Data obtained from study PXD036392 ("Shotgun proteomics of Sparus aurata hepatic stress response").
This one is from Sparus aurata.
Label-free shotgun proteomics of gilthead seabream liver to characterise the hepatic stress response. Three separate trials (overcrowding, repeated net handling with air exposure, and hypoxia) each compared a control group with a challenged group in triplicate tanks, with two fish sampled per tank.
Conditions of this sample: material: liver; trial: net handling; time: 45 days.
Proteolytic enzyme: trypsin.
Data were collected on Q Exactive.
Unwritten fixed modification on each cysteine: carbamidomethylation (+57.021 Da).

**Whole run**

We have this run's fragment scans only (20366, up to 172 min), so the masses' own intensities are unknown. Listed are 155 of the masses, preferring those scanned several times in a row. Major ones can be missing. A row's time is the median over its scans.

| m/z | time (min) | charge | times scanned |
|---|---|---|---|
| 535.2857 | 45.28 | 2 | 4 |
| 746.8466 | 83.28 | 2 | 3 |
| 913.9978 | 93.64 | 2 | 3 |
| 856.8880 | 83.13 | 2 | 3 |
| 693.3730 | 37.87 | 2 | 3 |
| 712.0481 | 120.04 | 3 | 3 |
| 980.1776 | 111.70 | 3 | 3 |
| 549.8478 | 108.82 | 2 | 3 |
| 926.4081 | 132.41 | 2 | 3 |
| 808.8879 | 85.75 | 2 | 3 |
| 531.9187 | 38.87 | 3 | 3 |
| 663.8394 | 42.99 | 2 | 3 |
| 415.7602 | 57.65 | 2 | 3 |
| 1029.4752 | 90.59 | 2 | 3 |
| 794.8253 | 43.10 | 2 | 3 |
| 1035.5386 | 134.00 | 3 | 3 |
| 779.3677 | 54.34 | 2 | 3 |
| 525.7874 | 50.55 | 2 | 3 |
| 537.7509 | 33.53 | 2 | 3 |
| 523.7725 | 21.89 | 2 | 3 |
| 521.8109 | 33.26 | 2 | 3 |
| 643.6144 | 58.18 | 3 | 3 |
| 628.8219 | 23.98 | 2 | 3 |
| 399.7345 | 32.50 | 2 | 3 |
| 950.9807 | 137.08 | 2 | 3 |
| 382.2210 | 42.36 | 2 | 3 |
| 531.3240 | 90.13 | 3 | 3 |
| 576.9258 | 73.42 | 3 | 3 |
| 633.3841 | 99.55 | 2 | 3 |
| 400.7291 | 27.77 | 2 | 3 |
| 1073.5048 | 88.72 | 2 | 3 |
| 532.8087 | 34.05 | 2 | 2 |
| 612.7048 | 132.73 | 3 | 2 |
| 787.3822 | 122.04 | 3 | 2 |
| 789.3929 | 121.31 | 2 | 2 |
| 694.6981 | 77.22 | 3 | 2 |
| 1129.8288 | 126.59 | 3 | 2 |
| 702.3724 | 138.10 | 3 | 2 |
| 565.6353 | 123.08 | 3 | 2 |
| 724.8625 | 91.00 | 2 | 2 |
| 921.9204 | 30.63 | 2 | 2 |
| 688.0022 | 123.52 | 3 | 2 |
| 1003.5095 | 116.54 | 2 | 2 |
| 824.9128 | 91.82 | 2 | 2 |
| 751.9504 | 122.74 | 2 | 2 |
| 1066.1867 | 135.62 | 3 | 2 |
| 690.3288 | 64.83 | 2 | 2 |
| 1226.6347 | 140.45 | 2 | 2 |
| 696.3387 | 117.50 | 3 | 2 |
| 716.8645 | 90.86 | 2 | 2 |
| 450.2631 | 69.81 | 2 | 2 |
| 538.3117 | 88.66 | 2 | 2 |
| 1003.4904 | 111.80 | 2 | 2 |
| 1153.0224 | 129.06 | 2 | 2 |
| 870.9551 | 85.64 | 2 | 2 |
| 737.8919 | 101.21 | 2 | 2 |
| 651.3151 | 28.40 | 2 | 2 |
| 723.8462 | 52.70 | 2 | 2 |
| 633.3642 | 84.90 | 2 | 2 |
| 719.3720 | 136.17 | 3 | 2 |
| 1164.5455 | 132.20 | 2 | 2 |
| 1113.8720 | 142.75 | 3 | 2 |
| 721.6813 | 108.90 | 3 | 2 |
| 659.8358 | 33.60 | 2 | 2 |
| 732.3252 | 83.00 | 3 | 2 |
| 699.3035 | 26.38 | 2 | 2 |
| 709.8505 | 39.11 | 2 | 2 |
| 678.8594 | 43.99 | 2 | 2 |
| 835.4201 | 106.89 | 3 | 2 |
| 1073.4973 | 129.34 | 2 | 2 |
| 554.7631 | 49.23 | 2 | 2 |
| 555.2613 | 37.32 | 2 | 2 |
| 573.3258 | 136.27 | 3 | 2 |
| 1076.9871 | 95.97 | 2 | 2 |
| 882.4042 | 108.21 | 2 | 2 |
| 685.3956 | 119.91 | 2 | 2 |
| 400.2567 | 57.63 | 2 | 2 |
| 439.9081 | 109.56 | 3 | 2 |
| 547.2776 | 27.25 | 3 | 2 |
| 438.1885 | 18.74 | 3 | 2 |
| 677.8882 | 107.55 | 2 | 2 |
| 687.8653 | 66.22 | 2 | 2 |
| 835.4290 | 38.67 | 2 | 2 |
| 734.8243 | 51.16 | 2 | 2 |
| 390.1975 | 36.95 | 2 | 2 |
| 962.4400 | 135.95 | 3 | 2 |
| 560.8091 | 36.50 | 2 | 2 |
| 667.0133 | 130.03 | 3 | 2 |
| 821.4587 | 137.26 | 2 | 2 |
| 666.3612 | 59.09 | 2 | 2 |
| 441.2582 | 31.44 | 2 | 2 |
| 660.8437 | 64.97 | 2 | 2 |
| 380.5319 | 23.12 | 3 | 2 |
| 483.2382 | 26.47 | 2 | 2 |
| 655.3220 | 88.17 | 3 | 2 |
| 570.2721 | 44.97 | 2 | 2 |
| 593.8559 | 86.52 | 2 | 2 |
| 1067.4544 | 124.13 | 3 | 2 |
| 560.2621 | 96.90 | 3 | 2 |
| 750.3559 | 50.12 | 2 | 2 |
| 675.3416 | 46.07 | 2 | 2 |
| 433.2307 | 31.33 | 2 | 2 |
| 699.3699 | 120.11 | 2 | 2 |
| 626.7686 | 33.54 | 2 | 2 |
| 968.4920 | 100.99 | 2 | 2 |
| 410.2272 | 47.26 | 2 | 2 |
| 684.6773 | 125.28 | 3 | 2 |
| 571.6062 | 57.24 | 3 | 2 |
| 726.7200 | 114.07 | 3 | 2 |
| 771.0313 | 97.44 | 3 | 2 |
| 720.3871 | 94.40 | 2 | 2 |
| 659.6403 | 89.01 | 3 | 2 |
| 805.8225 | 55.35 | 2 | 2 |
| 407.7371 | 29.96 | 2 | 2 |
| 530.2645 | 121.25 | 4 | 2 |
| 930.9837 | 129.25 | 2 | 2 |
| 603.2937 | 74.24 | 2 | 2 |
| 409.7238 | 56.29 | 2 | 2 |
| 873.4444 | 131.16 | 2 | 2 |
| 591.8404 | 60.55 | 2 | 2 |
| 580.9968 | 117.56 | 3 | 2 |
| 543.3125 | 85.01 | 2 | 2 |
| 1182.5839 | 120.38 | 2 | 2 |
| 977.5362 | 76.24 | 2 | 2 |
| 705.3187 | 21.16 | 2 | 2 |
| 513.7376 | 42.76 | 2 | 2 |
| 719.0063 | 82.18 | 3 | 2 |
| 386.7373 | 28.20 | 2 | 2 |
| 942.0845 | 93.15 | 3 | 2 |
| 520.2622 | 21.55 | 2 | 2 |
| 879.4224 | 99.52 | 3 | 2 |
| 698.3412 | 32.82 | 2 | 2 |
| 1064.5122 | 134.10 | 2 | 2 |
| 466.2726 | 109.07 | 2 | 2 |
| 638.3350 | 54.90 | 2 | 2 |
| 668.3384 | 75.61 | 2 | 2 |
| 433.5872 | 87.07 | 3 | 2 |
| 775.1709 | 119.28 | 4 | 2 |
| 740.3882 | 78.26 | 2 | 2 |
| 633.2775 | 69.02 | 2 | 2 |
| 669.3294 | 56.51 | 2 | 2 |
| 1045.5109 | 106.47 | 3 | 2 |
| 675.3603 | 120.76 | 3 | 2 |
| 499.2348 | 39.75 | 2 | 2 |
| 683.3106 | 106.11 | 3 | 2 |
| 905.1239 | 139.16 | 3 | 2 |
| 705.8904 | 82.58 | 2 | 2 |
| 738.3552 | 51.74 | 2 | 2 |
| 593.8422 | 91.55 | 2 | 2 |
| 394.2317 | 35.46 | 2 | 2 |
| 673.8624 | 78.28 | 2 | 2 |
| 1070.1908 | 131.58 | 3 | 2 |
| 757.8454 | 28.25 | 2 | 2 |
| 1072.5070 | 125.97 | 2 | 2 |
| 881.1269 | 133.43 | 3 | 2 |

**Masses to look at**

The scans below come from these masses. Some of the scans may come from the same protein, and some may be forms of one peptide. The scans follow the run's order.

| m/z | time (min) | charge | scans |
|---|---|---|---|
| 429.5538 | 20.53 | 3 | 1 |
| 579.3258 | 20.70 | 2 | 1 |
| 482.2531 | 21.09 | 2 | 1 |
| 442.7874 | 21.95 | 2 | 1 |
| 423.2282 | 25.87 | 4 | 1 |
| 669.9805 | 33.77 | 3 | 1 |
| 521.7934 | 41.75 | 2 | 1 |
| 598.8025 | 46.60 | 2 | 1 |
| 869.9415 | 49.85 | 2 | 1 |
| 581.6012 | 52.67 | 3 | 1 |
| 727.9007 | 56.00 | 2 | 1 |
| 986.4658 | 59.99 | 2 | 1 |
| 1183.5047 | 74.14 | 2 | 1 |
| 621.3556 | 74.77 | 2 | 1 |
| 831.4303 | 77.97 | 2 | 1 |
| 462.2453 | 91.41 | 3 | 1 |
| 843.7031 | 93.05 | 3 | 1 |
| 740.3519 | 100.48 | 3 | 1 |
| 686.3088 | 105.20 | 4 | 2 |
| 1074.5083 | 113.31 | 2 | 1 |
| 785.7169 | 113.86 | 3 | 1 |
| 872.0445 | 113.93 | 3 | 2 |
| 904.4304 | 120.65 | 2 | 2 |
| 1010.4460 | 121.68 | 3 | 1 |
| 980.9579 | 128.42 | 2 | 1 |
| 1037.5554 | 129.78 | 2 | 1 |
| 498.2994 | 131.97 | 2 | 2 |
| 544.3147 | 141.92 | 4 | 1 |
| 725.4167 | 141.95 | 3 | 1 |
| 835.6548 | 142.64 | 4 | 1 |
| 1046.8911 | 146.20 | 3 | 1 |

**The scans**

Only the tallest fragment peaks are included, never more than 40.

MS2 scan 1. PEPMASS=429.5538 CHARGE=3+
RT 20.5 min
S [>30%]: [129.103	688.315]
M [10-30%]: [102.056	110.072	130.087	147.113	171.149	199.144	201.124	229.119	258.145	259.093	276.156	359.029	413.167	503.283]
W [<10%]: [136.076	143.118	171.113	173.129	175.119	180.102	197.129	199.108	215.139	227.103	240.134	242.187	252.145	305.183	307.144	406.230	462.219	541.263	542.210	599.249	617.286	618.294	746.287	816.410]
Leading candidate: VEEIKPEADEK, firm
Peaks accounted for: 147.11 -> y(1), 276.16 -> y(2), 462.22 -> y(4), 688.32 -> y(6), 816.41 -> y(7), 229.12 -> b(2), 129.10 -> y(1)-H2O, 130.09 -> y(1)-NH3, 258.15 -> y(2)-H2O, 201.12 -> a(2), 413.17 -> int. PEAD, 542.21 -> int. PEADE, 102.06 -> imm. E

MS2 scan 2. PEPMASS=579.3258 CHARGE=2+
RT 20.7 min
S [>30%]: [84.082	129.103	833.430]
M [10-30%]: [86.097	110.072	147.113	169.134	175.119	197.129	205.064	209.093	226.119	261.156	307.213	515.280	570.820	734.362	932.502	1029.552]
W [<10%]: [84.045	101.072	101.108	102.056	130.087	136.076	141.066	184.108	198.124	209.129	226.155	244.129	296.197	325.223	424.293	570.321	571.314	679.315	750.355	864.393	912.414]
Leading candidate: KPVVGQCTIR, firm
Peaks accounted for: 175.12 -> y(1), 734.36 -> y(6), 833.43 -> y(7), 932.50 -> y(8), 1029.55 -> y(9), 515.28 -> y(9)++, 226.16 -> b(2), 325.22 -> b(3), 424.29 -> b(4), 209.13 -> b(2)-NH3, 307.21 -> b(3)-H2O, 101.11 -> a(1), 570.32 -> parent-H2O++, 570.82 -> parent-NH3++, 296.20 -> int. PVV, 84.05 -> imm. Q-NH3, 84.08 -> imm. K-NH3, 86.10 -> imm. L/I, 101.07 -> imm. Q

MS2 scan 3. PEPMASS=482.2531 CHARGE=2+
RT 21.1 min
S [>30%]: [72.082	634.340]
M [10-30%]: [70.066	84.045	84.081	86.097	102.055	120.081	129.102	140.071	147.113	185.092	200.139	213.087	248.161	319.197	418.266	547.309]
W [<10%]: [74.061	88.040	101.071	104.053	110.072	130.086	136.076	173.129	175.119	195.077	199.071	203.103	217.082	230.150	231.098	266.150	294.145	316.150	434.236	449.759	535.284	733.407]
Leading candidate: unassigned

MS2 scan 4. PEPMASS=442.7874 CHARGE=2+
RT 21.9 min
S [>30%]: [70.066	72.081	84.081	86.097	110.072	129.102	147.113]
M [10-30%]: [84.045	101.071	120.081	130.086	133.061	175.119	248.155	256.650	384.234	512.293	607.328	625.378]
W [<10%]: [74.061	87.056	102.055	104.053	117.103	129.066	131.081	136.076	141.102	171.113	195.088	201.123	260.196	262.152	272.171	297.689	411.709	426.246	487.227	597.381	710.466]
Leading candidate: not identified

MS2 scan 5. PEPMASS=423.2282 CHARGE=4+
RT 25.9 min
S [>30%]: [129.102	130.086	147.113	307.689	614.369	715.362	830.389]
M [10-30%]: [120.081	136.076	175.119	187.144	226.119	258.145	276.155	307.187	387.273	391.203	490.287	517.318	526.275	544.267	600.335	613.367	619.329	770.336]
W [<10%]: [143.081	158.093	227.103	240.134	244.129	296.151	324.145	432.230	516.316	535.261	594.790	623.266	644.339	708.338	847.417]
Leading candidate: no reliable match

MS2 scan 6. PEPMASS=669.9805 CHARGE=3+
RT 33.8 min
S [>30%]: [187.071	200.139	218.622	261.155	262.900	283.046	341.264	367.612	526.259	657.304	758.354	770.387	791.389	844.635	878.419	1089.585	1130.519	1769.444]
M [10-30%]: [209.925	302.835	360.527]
Leading candidate: VSTTHMISSGESSTNLDNK, good
Peaks accounted for: 261.16 -> y(2), 791.39 -> y(7), 878.42 -> y(8), 526.26 -> b(5), 657.30 -> b(6), 770.39 -> b(7), 1130.52 -> b(11), 187.07 -> int. GE

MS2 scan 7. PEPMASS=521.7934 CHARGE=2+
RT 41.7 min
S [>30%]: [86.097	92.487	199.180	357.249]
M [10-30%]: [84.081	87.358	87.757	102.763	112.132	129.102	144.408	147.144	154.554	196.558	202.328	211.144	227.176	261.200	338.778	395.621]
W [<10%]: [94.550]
Leading candidate: ILQDDTPIK, speculative
Peaks accounted for: 357.25 -> y(3), 227.18 -> b(2), 129.10 -> y(1)-H2O, 199.18 -> a(2), 211.14 -> int. PI, 84.08 -> imm. K-NH3, 86.10 -> imm. L/I

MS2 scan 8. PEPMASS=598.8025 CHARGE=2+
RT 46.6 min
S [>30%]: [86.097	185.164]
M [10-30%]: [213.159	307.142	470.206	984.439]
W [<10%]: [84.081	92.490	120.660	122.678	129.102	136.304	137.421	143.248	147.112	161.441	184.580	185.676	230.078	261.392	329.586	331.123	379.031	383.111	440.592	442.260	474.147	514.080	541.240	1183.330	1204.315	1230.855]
Leading candidate: IVTDNLAYCK, firm
Peaks accounted for: 147.11 -> y(1), 307.14 -> y(2), 470.21 -> y(3), 541.24 -> y(4), 984.44 -> y(8), 213.16 -> b(2), 129.10 -> y(1)-H2O, 185.16 -> a(2), 230.08 -> int. DN, 331.12 -> int. TDN, 84.08 -> imm. K-NH3, 86.10 -> imm. L/I

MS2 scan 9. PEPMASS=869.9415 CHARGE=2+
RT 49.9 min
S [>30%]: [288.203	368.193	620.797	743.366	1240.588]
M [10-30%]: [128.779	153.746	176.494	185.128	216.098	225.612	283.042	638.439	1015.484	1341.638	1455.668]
Leading candidate: IAVNTPQGSQPQDDLR, good
Peaks accounted for: 288.20 -> y(2), 743.37 -> y(6), 1015.48 -> y(9), 1240.59 -> y(11), 620.80 -> y(11)++, 1341.64 -> y(12), 1455.67 -> y(13), 185.13 -> b(2), 216.10 -> int. NT

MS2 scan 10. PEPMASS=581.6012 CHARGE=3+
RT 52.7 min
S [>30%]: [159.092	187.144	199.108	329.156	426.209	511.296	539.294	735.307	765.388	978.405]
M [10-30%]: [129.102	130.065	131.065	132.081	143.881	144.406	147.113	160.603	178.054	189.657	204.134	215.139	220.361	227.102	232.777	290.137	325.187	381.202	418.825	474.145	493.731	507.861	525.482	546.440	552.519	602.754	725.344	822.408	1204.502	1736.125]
Leading candidate: RGDPIPEGWGCDAQGK, firm
Peaks accounted for: 147.11 -> y(1), 204.13 -> y(2), 735.31 -> y(7), 978.41 -> y(9), 1204.50 -> y(11), 602.75 -> y(11)++, 329.16 -> b(3), 426.21 -> b(4), 539.29 -> b(5), 765.39 -> b(7), 822.41 -> b(8), 129.10 -> y(1)-H2O, 511.30 -> a(5), 199.11 -> int. PE-CO, 227.10 -> int. PE, 159.09 -> imm. W

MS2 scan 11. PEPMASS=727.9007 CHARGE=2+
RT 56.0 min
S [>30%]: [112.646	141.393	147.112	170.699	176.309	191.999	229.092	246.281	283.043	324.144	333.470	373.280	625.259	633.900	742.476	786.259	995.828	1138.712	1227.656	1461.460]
Leading candidate: INNANGEAQAVLLK, good
Peaks accounted for: 147.11 -> y(1), 373.28 -> y(3), 742.48 -> y(7), 1227.66 -> y(12)

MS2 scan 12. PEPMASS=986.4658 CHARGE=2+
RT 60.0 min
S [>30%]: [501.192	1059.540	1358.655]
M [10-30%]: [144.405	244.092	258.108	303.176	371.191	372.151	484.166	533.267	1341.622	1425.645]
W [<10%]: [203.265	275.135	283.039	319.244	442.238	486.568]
Leading candidate: DQQELPSDPTQTVTEQR, good
Peaks accounted for: 303.18 -> y(2), 533.27 -> y(4), 1059.54 -> y(9), 1358.66 -> y(12), 244.09 -> b(2), 372.15 -> b(3), 501.19 -> b(4), 1341.62 -> y(12)-NH3, 484.17 -> b(4)-NH3, 258.11 -> int. QE, 371.19 -> int. QEL

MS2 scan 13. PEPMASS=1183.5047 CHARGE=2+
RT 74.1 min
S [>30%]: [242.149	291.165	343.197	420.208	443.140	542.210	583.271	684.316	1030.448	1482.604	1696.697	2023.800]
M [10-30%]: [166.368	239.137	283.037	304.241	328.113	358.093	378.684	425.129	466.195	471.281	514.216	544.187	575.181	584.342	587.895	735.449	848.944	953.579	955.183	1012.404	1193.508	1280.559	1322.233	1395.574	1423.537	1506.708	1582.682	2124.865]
Leading candidate: LQTPDDDVSDSYCSVTYEGSK, firm
Peaks accounted for: 291.17 -> y(3), 420.21 -> y(4), 583.27 -> y(5), 684.32 -> y(6), 1030.45 -> y(9), 1193.51 -> y(10), 1395.57 -> y(12), 1482.60 -> y(13), 1696.70 -> y(15), 2023.80 -> y(18), 1012.40 -> y(18)++, 2124.87 -> y(19), 242.15 -> b(2), 343.20 -> b(3), 328.11 -> int. PDD, 443.14 -> int. PDDD, 542.21 -> int. PDDDV

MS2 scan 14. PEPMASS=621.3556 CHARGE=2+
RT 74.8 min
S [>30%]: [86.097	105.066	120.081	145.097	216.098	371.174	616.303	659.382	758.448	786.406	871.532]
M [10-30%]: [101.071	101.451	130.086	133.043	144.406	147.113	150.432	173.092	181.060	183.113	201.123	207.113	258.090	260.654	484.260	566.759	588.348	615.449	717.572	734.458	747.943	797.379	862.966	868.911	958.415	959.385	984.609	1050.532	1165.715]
Leading candidate: CPILVATAVAAR, good
Peaks accounted for: 588.35 -> y(6), 659.38 -> y(7), 758.45 -> y(8), 871.53 -> y(9), 984.61 -> y(10), 258.09 -> b(2), 371.17 -> b(3), 484.26 -> b(4), 133.04 -> a(1), 145.10 -> int. AT-CO, 173.09 -> int. AT, 86.10 -> imm. L/I

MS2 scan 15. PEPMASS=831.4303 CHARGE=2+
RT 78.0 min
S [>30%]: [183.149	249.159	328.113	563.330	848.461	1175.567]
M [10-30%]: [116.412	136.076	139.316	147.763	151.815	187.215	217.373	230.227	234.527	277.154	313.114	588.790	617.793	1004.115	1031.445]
Leading candidate: IYPLPDDPSTPPPPR, good
Peaks accounted for: 563.33 -> y(5), 848.46 -> y(8), 1175.57 -> y(11), 277.15 -> b(2), 249.16 -> a(2), 328.11 -> int. PDD, 136.08 -> imm. Y

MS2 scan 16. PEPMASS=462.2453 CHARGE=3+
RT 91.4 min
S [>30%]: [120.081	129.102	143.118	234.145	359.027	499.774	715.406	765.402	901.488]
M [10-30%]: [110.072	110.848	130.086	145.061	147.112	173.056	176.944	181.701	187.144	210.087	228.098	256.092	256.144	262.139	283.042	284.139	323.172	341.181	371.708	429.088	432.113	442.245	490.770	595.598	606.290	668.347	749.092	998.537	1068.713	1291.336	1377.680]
Leading candidate: DGTLPWLRPDSK, firm
Peaks accounted for: 147.11 -> y(1), 234.15 -> y(2), 715.41 -> y(6), 901.49 -> y(7), 998.54 -> y(8), 499.77 -> y(8)++, 173.06 -> b(2), 129.10 -> y(1)-H2O, 130.09 -> y(1)-NH3, 442.25 -> y(7)-H2O++, 490.77 -> y(8)-H2O++, 256.09 -> b(3)-H2O, 145.06 -> a(2), 256.14 -> int. PW-CO, 284.14 -> int. PW, 765.40 -> int. PWLRPD

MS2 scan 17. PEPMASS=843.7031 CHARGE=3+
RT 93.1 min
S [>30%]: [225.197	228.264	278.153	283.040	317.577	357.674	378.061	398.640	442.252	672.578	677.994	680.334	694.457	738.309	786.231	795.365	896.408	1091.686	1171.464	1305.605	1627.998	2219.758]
Leading candidate: LTALDYHNPDAFDCTDETQFR, tentative
Peaks accounted for: 680.33 -> y(5), 795.37 -> y(6), 896.41 -> y(7), 1171.46 -> y(9)

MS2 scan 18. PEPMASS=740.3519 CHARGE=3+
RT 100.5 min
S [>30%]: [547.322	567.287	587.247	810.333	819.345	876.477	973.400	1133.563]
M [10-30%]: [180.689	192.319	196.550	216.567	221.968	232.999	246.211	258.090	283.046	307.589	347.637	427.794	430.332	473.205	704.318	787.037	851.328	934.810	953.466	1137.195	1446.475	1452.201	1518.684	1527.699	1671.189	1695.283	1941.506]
Leading candidate: TVNDHENYIPCTLDPVFGK, good
Peaks accounted for: 547.32 -> y(5), 876.48 -> y(8), 1133.56 -> y(10), 567.29 -> y(10)++, 810.33 -> b(7), 973.40 -> b(8), 587.25 -> int. PCTLD

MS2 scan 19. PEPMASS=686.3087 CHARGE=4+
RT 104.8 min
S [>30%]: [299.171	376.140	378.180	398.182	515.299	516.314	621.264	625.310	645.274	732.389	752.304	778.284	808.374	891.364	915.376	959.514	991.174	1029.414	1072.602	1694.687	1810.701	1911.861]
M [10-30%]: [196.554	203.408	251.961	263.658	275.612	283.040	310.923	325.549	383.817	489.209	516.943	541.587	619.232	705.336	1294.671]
Leading candidate: KCDEMGGIPYHINVVNYMNECAK, good
Peaks accounted for: 378.18 -> y(3), 621.26 -> y(5), 752.30 -> y(6), 915.38 -> y(7), 1029.41 -> y(8), 778.28 -> b(7), 891.36 -> b(8), 489.21 -> y(4)-H2O, 398.18 -> int. PYH, 625.31 -> int. PYHIN
Probable co-eluting peptide: GLQINLSEALQGK [z=2] - 299.17 -> b(3), 516.31 -> y(5), 732.39 -> y(7), 959.51 -> y(9), 1072.60 -> y(10)

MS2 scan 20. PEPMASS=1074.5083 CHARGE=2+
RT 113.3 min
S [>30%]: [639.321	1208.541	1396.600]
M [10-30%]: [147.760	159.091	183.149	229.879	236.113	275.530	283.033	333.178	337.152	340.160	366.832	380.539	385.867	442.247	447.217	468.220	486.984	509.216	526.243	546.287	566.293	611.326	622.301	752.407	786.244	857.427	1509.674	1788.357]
Leading candidate: LPGGQWIGMPEGYTDVNGEK, good
Peaks accounted for: 333.18 -> y(3), 447.22 -> y(4), 546.29 -> y(5), 1208.54 -> y(11), 1396.60 -> y(13), 1509.67 -> y(14), 639.32 -> b(6), 752.41 -> b(7), 622.30 -> b(6)-NH3, 183.15 -> a(2), 611.33 -> a(6), 340.16 -> int. PGGQ, 159.09 -> imm. W

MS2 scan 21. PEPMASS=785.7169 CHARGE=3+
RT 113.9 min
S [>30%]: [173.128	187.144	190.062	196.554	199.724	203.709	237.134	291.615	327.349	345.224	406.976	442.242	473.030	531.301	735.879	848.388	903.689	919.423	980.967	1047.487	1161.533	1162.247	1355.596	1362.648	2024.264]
Leading candidate: ESLNSNIVHSINQASDDWGIR, good
Peaks accounted for: 345.22 -> y(3), 531.30 -> y(4), 848.39 -> y(7), 919.42 -> y(8), 1047.49 -> y(9), 1161.53 -> y(10)

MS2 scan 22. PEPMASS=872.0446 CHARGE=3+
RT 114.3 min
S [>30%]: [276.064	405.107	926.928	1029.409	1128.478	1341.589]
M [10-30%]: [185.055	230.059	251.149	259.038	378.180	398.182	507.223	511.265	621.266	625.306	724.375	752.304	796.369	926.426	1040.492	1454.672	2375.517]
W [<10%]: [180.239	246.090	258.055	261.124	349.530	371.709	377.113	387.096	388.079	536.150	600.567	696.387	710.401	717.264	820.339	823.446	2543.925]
Compared with scan 19, the neutral mass is about 128.09 Da lighter. Recurring here: that scan's y(3), y(5), y(6) and y(8).
Leading candidate: CDEMGGIPYHINVVNYMNECAK, firm
Peaks accounted for: 378.18 -> y(3), 507.22 -> y(4), 621.27 -> y(5), 752.30 -> y(6), 1029.41 -> y(8), 1128.48 -> y(9), 1341.59 -> y(11), 1454.67 -> y(12), 796.37 -> y(13)++, 926.43 -> y(15)++, 276.06 -> b(2), 405.11 -> b(3), 536.15 -> b(4), 258.06 -> b(2)-H2O, 387.10 -> b(3)-H2O, 377.11 -> a(3), 246.09 -> int. MN, 251.15 -> int. HI, 261.12 -> int. PY, 398.18 -> int. PYH, 511.27 -> int. IPYH, 625.31 -> int. PYHIN, 724.38 -> int. PYHINV, 926.93 -> y(15)++ isotope

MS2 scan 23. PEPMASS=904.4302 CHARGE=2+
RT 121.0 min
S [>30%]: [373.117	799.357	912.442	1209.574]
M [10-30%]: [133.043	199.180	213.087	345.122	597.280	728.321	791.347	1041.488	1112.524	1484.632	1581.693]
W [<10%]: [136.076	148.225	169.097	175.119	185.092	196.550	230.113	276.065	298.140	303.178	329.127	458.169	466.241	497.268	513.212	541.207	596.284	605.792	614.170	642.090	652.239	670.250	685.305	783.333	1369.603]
Leading candidate: LIPDCPAELAMMYQR, firm
Peaks accounted for: 175.12 -> y(1), 303.18 -> y(2), 466.24 -> y(3), 597.28 -> y(4), 728.32 -> y(5), 799.36 -> y(6), 912.44 -> y(7), 1041.49 -> y(8), 1112.52 -> y(9), 1209.57 -> y(10), 1369.60 -> y(11), 685.31 -> y(11)++, 1484.63 -> y(12), 1581.69 -> y(13), 791.35 -> y(13)++, 596.28 -> y(10)-H2O++, 199.18 -> a(2), 169.10 -> int. PA, 185.09 -> int. PD-CO, 213.09 -> int. PD, 276.07 -> int. DC, 298.14 -> int. PAE, 329.13 -> int. CPA, 373.12 -> int. PDC, 458.17 -> int. CPAE, 541.21 -> int. PDCPA, 670.25 -> int. PDCPAE, 133.04 -> imm. C(cam), 136.08 -> imm. Y

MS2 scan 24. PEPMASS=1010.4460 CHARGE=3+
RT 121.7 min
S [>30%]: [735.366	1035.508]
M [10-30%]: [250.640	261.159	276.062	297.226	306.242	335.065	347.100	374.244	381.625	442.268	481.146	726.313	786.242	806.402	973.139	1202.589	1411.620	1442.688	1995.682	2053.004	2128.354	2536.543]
Leading candidate: DCALSEVSVNDPQDGPFYTQAPGSEAFK, tentative
Peaks accounted for: 735.37 -> y(7), 806.40 -> y(8), 1035.51 -> y(10), 1442.69 -> y(13), 276.06 -> b(2), 347.10 -> b(3)

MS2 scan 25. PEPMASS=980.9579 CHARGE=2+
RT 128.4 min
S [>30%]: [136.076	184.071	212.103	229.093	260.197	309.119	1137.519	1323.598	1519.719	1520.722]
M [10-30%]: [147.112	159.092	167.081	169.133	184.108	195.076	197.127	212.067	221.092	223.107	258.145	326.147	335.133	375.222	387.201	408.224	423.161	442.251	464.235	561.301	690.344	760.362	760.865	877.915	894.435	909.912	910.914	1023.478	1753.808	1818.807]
Leading candidate: NNPNPVWNEGFEWDLK isolated at M+2, firm
Peaks accounted for: 147.11 -> y(1), 260.20 -> y(2), 375.22 -> y(3), 561.30 -> y(4), 690.34 -> y(5), 894.44 -> y(7), 1023.48 -> y(8), 1137.52 -> y(9), 1323.60 -> y(10), 1519.72 -> y(12), 760.36 -> y(12)++, 229.09 -> b(2), 326.15 -> b(3), 212.07 -> b(2)-NH3, 309.12 -> b(3)-NH3, 423.16 -> b(4)-NH3, 169.13 -> int. PV-CO, 184.11 -> int. NP-CO, 197.13 -> int. PV, 212.10 -> int. NP, 408.22 -> int. PNPV, 159.09 -> imm. W, 760.87 -> y(12)++ isotope, 1520.72 -> y(12) isotope

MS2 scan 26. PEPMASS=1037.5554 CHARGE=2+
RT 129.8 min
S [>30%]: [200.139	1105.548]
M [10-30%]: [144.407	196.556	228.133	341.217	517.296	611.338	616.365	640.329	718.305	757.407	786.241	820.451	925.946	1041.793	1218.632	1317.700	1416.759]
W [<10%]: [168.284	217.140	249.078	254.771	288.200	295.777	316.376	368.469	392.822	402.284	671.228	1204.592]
Leading candidate: NILTSEVVIPNYDVEAGLK, good
Peaks accounted for: 517.30 -> y(5), 616.37 -> y(6), 1105.55 -> y(10), 1218.63 -> y(11), 1317.70 -> y(12), 1416.76 -> y(13), 228.13 -> b(2), 341.22 -> b(3), 757.41 -> b(7), 640.33 -> b(6)-H2O, 200.14 -> a(2), 718.31 -> int. PNYDVE

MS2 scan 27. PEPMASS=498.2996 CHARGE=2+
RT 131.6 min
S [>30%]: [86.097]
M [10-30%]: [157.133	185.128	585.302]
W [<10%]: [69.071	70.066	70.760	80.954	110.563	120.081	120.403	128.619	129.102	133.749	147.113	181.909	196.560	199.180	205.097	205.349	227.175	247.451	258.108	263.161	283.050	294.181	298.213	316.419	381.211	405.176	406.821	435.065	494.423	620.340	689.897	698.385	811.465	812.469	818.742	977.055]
Leading candidate: IALLGFSFK, firm
Peaks accounted for: 147.11 -> y(1), 294.18 -> y(2), 381.21 -> y(3), 585.30 -> y(5), 698.39 -> y(6), 811.47 -> y(7), 185.13 -> b(2), 298.21 -> b(3), 129.10 -> y(1)-H2O, 157.13 -> a(2), 199.18 -> int. LL-CO, 205.10 -> int. GF, 227.18 -> int. LL, 86.10 -> imm. L/I, 120.08 -> imm. F

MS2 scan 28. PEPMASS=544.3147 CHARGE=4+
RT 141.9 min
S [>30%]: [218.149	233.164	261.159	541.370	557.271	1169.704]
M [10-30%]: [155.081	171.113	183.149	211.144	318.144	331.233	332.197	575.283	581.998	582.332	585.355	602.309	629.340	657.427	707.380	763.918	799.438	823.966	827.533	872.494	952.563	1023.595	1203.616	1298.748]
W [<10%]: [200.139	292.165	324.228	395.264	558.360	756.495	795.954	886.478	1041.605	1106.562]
Leading candidate: GLFLPGYKEPLFRDPLLAK, good
Peaks accounted for: 218.15 -> y(2), 331.23 -> y(3), 541.37 -> y(5), 1169.70 -> y(10), 585.36 -> y(10)++, 1298.75 -> y(11), 823.97 -> y(14)++, 872.49 -> y(15)++, 582.00 -> y(15)+++, 171.11 -> b(2), 200.14 -> y(2)-H2O, 318.14 -> int. PGY, 324.23 -> int. PLL, 395.26 -> int. PLLA, 575.28 -> int. PGYKE, 629.34 -> int. PLFRD, 582.33 -> y(15)+++ isotope

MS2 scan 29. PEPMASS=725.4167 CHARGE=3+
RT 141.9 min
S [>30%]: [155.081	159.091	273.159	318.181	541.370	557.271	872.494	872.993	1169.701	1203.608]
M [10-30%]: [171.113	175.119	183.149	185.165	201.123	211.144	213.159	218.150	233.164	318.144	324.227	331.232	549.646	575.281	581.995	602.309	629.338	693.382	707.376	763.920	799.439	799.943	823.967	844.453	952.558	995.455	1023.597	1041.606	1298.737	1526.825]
The same neutral mass as scan 28, at another charge and at about the same time. Shared peaks include that scan's b(2), y(2), y(3), y(5), y(10), y(11), y(14)++ and y(15)++.
Leading candidate: GLFLPGYKEPLFRDPLLAK, firm
Peaks accounted for: 218.15 -> y(2), 331.23 -> y(3), 541.37 -> y(5), 1169.70 -> y(10), 1298.74 -> y(11), 823.97 -> y(14)++, 872.49 -> y(15)++, 171.11 -> b(2), 318.18 -> b(3), 201.12 -> y(2)-NH3, 318.14 -> int. PGY, 324.23 -> int. PLL, 575.28 -> int. PGYKE, 629.34 -> int. PLFRD, 872.99 -> y(15)++ isotope

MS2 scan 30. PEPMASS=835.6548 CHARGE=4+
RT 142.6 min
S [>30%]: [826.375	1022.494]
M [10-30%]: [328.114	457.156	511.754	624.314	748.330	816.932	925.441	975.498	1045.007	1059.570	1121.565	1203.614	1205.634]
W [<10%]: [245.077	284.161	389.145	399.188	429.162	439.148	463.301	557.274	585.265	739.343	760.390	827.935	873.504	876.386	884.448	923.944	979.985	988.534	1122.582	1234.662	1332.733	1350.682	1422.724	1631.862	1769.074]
Leading candidate: LPPGGLSFIDHVVGNQPDDEMVPVSDWYQK, good
Peaks accounted for: 624.31 -> y(4), 739.34 -> y(5), 826.38 -> y(6), 925.44 -> y(7), 1022.49 -> y(8), 511.75 -> y(8)++, 1121.57 -> y(9), 1332.73 -> b(13), 1631.86 -> b(16), 979.99 -> b(19)++, 284.16 -> int. PVS, 328.11 -> int. PDD, 389.15 -> int. SDW, 399.19 -> int. PVSD, 457.16 -> int. PDDE, 585.27 -> int. PVSDW, 748.33 -> int. PVSDWY

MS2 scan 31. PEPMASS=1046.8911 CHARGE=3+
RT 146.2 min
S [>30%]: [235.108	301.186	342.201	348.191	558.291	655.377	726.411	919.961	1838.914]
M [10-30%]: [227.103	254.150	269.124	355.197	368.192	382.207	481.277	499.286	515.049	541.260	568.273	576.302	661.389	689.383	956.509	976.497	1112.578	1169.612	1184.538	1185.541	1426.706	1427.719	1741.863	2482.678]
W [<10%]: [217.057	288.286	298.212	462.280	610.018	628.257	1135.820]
Leading candidate: SFLLDLLNATVIPSEVQENVTEAPEKPGK, good
Peaks accounted for: 301.19 -> y(3), 655.38 -> y(6), 726.41 -> y(7), 956.51 -> y(9), 1169.61 -> y(11), 1426.71 -> y(13), 1741.86 -> y(16), 1838.91 -> y(17), 919.96 -> y(17)++, 976.50 -> y(18)++, 235.11 -> b(2), 348.19 -> b(3), 576.30 -> b(5), 689.38 -> b(6), 355.20 -> y(7)-NH3++, 558.29 -> b(5)-H2O, 661.39 -> a(6), 227.10 -> int. PE, 342.20 -> int. LLD, 541.26 -> int. PSEVQ, 1427.72 -> y(13) isotope

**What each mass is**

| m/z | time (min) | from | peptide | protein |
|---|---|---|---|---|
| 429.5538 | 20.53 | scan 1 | VEEIKPEADEK | G3BP2 |
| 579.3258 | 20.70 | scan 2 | KPVVGQCTIR | DYSF |
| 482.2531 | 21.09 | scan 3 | no label | - |
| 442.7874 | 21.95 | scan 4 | no label | - |
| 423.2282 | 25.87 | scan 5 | no label | - |
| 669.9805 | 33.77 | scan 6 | VSTTHMISSGESSTNLDNK | APOB |
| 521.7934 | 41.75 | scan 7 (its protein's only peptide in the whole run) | ILQDDTPIK (only a guess) | RAD23A, if the peptide is right (rests on one peptide) |
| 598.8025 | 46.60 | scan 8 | IVTDNLAYCK | NOP58 |
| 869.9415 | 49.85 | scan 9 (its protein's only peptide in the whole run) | IAVNTPQGSQPQDDLR | PLD3 (rests on one peptide) |
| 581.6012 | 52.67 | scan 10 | RGDPIPEGWGCDAQGK | Uncharacterized oxidoreductase YjmC-like (A0A671UD72) |
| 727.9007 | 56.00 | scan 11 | INNANGEAQAVLLK | STOML2 |
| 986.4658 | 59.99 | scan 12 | DQQELPSDPTQTVTEQR | HDHD5 |
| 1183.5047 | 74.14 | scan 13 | LQTPDDDVSDSYCSVTYEGSK | DYSF |
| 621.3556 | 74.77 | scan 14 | CPILVATAVAAR | RNA helicase (A0A671TVN7) |
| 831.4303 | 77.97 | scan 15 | IYPLPDDPSTPPPPR | DYSF |
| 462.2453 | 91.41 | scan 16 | DGTLPWLRPDSK | a variant or close relative of MAT1A |
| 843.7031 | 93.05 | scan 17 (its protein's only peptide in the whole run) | LTALDYHNPDAFDCTDETQFR (uncertain) | RTRAF, if the peptide is right (rests on one peptide) |
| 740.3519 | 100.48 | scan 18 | TVNDHENYIPCTLDPVFGK | DYSF |
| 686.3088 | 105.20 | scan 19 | KCDEMGGIPYHINVVNYMNECAK | Uncharacterized oxidoreductase YjmC-like (A0A671UD72) |
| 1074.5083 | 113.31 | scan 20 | LPGGQWIGMPEGYTDVNGEK | DYSF |
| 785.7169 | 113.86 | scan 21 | ESLNSNIVHSINQASDDWGIR | STOML2 |
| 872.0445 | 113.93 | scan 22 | CDEMGGIPYHINVVNYMNECAK | Uncharacterized oxidoreductase YjmC-like (A0A671UD72) |
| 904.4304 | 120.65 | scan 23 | LIPDCPAELAMMYQR | Glutathione S-transferase rho (A0A671U158) |
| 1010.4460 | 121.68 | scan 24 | DCALSEVSVNDPQDGPFYTQAPGSEAFK (uncertain) | APOB, if the peptide is right |
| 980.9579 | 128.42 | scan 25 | NNPNPVWNEGFEWDLK isolated at M+2 | DYSF |
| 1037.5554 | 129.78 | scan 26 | NILTSEVVIPNYDVEAGLK | APOB |
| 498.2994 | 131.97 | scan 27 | IALLGFSFK | UGDH |
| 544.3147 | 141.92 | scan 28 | GLFLPGYKEPLFRDPLLAK | hpda |
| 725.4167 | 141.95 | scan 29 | GLFLPGYKEPLFRDPLLAK | hpda |
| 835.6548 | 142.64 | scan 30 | LPPGGLSFIDHVVGNQPDDEMVPVSDWYQK | hpda |
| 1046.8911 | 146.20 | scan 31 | SFLLDLLNATVIPSEVQENVTEAPEKPGK | RNA helicase (A0A671TVN7) |

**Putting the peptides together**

- Scans 2, 13, 15, 18, 20 and 25: 6 peptides of Dysferlin, limb girdle muscular dystrophy 2B (autosomal recessive) (DYSF, A0A671V9F6). These scans cover residues 12-32, 40-55, 977-996, 1431-1440, 1576-1590 and 1636-1654 of its 1866 residues.
- Scans 6 and 26: 2 peptides of Apolipoprotein B (APOB, A0A671VIR8). These scans cover residues 1040-1058 and 1921-1939 of its 4385 residues. Scan 24 may belong here too.
- Scans 10, 19 and 22: 3 peptides of Uncharacterized oxidoreductase YjmC-like (LOC115587339, A0A671UD72). These scans cover residues 194-209 and 324-346 of its 362 residues.
- Scans 11 and 21: 2 peptides of Stomatin-like protein 2, mitochondrial (STOML2, A0A671V5B4). These scans cover residues 158-178 and 244-257 of its 353 residues.
- Scans 14 and 31: 2 peptides of RNA helicase (LOC115587515, A0A671TVN7). These scans cover residues 492-520 and 572-583 of its 738 residues.
- Scans 28, 29 and 30: 2 peptides of 4-hydroxyphenylpyruvate dioxygenase (hpda, A0A671TRB6). These scans cover residues 155-203 of its 395 residues.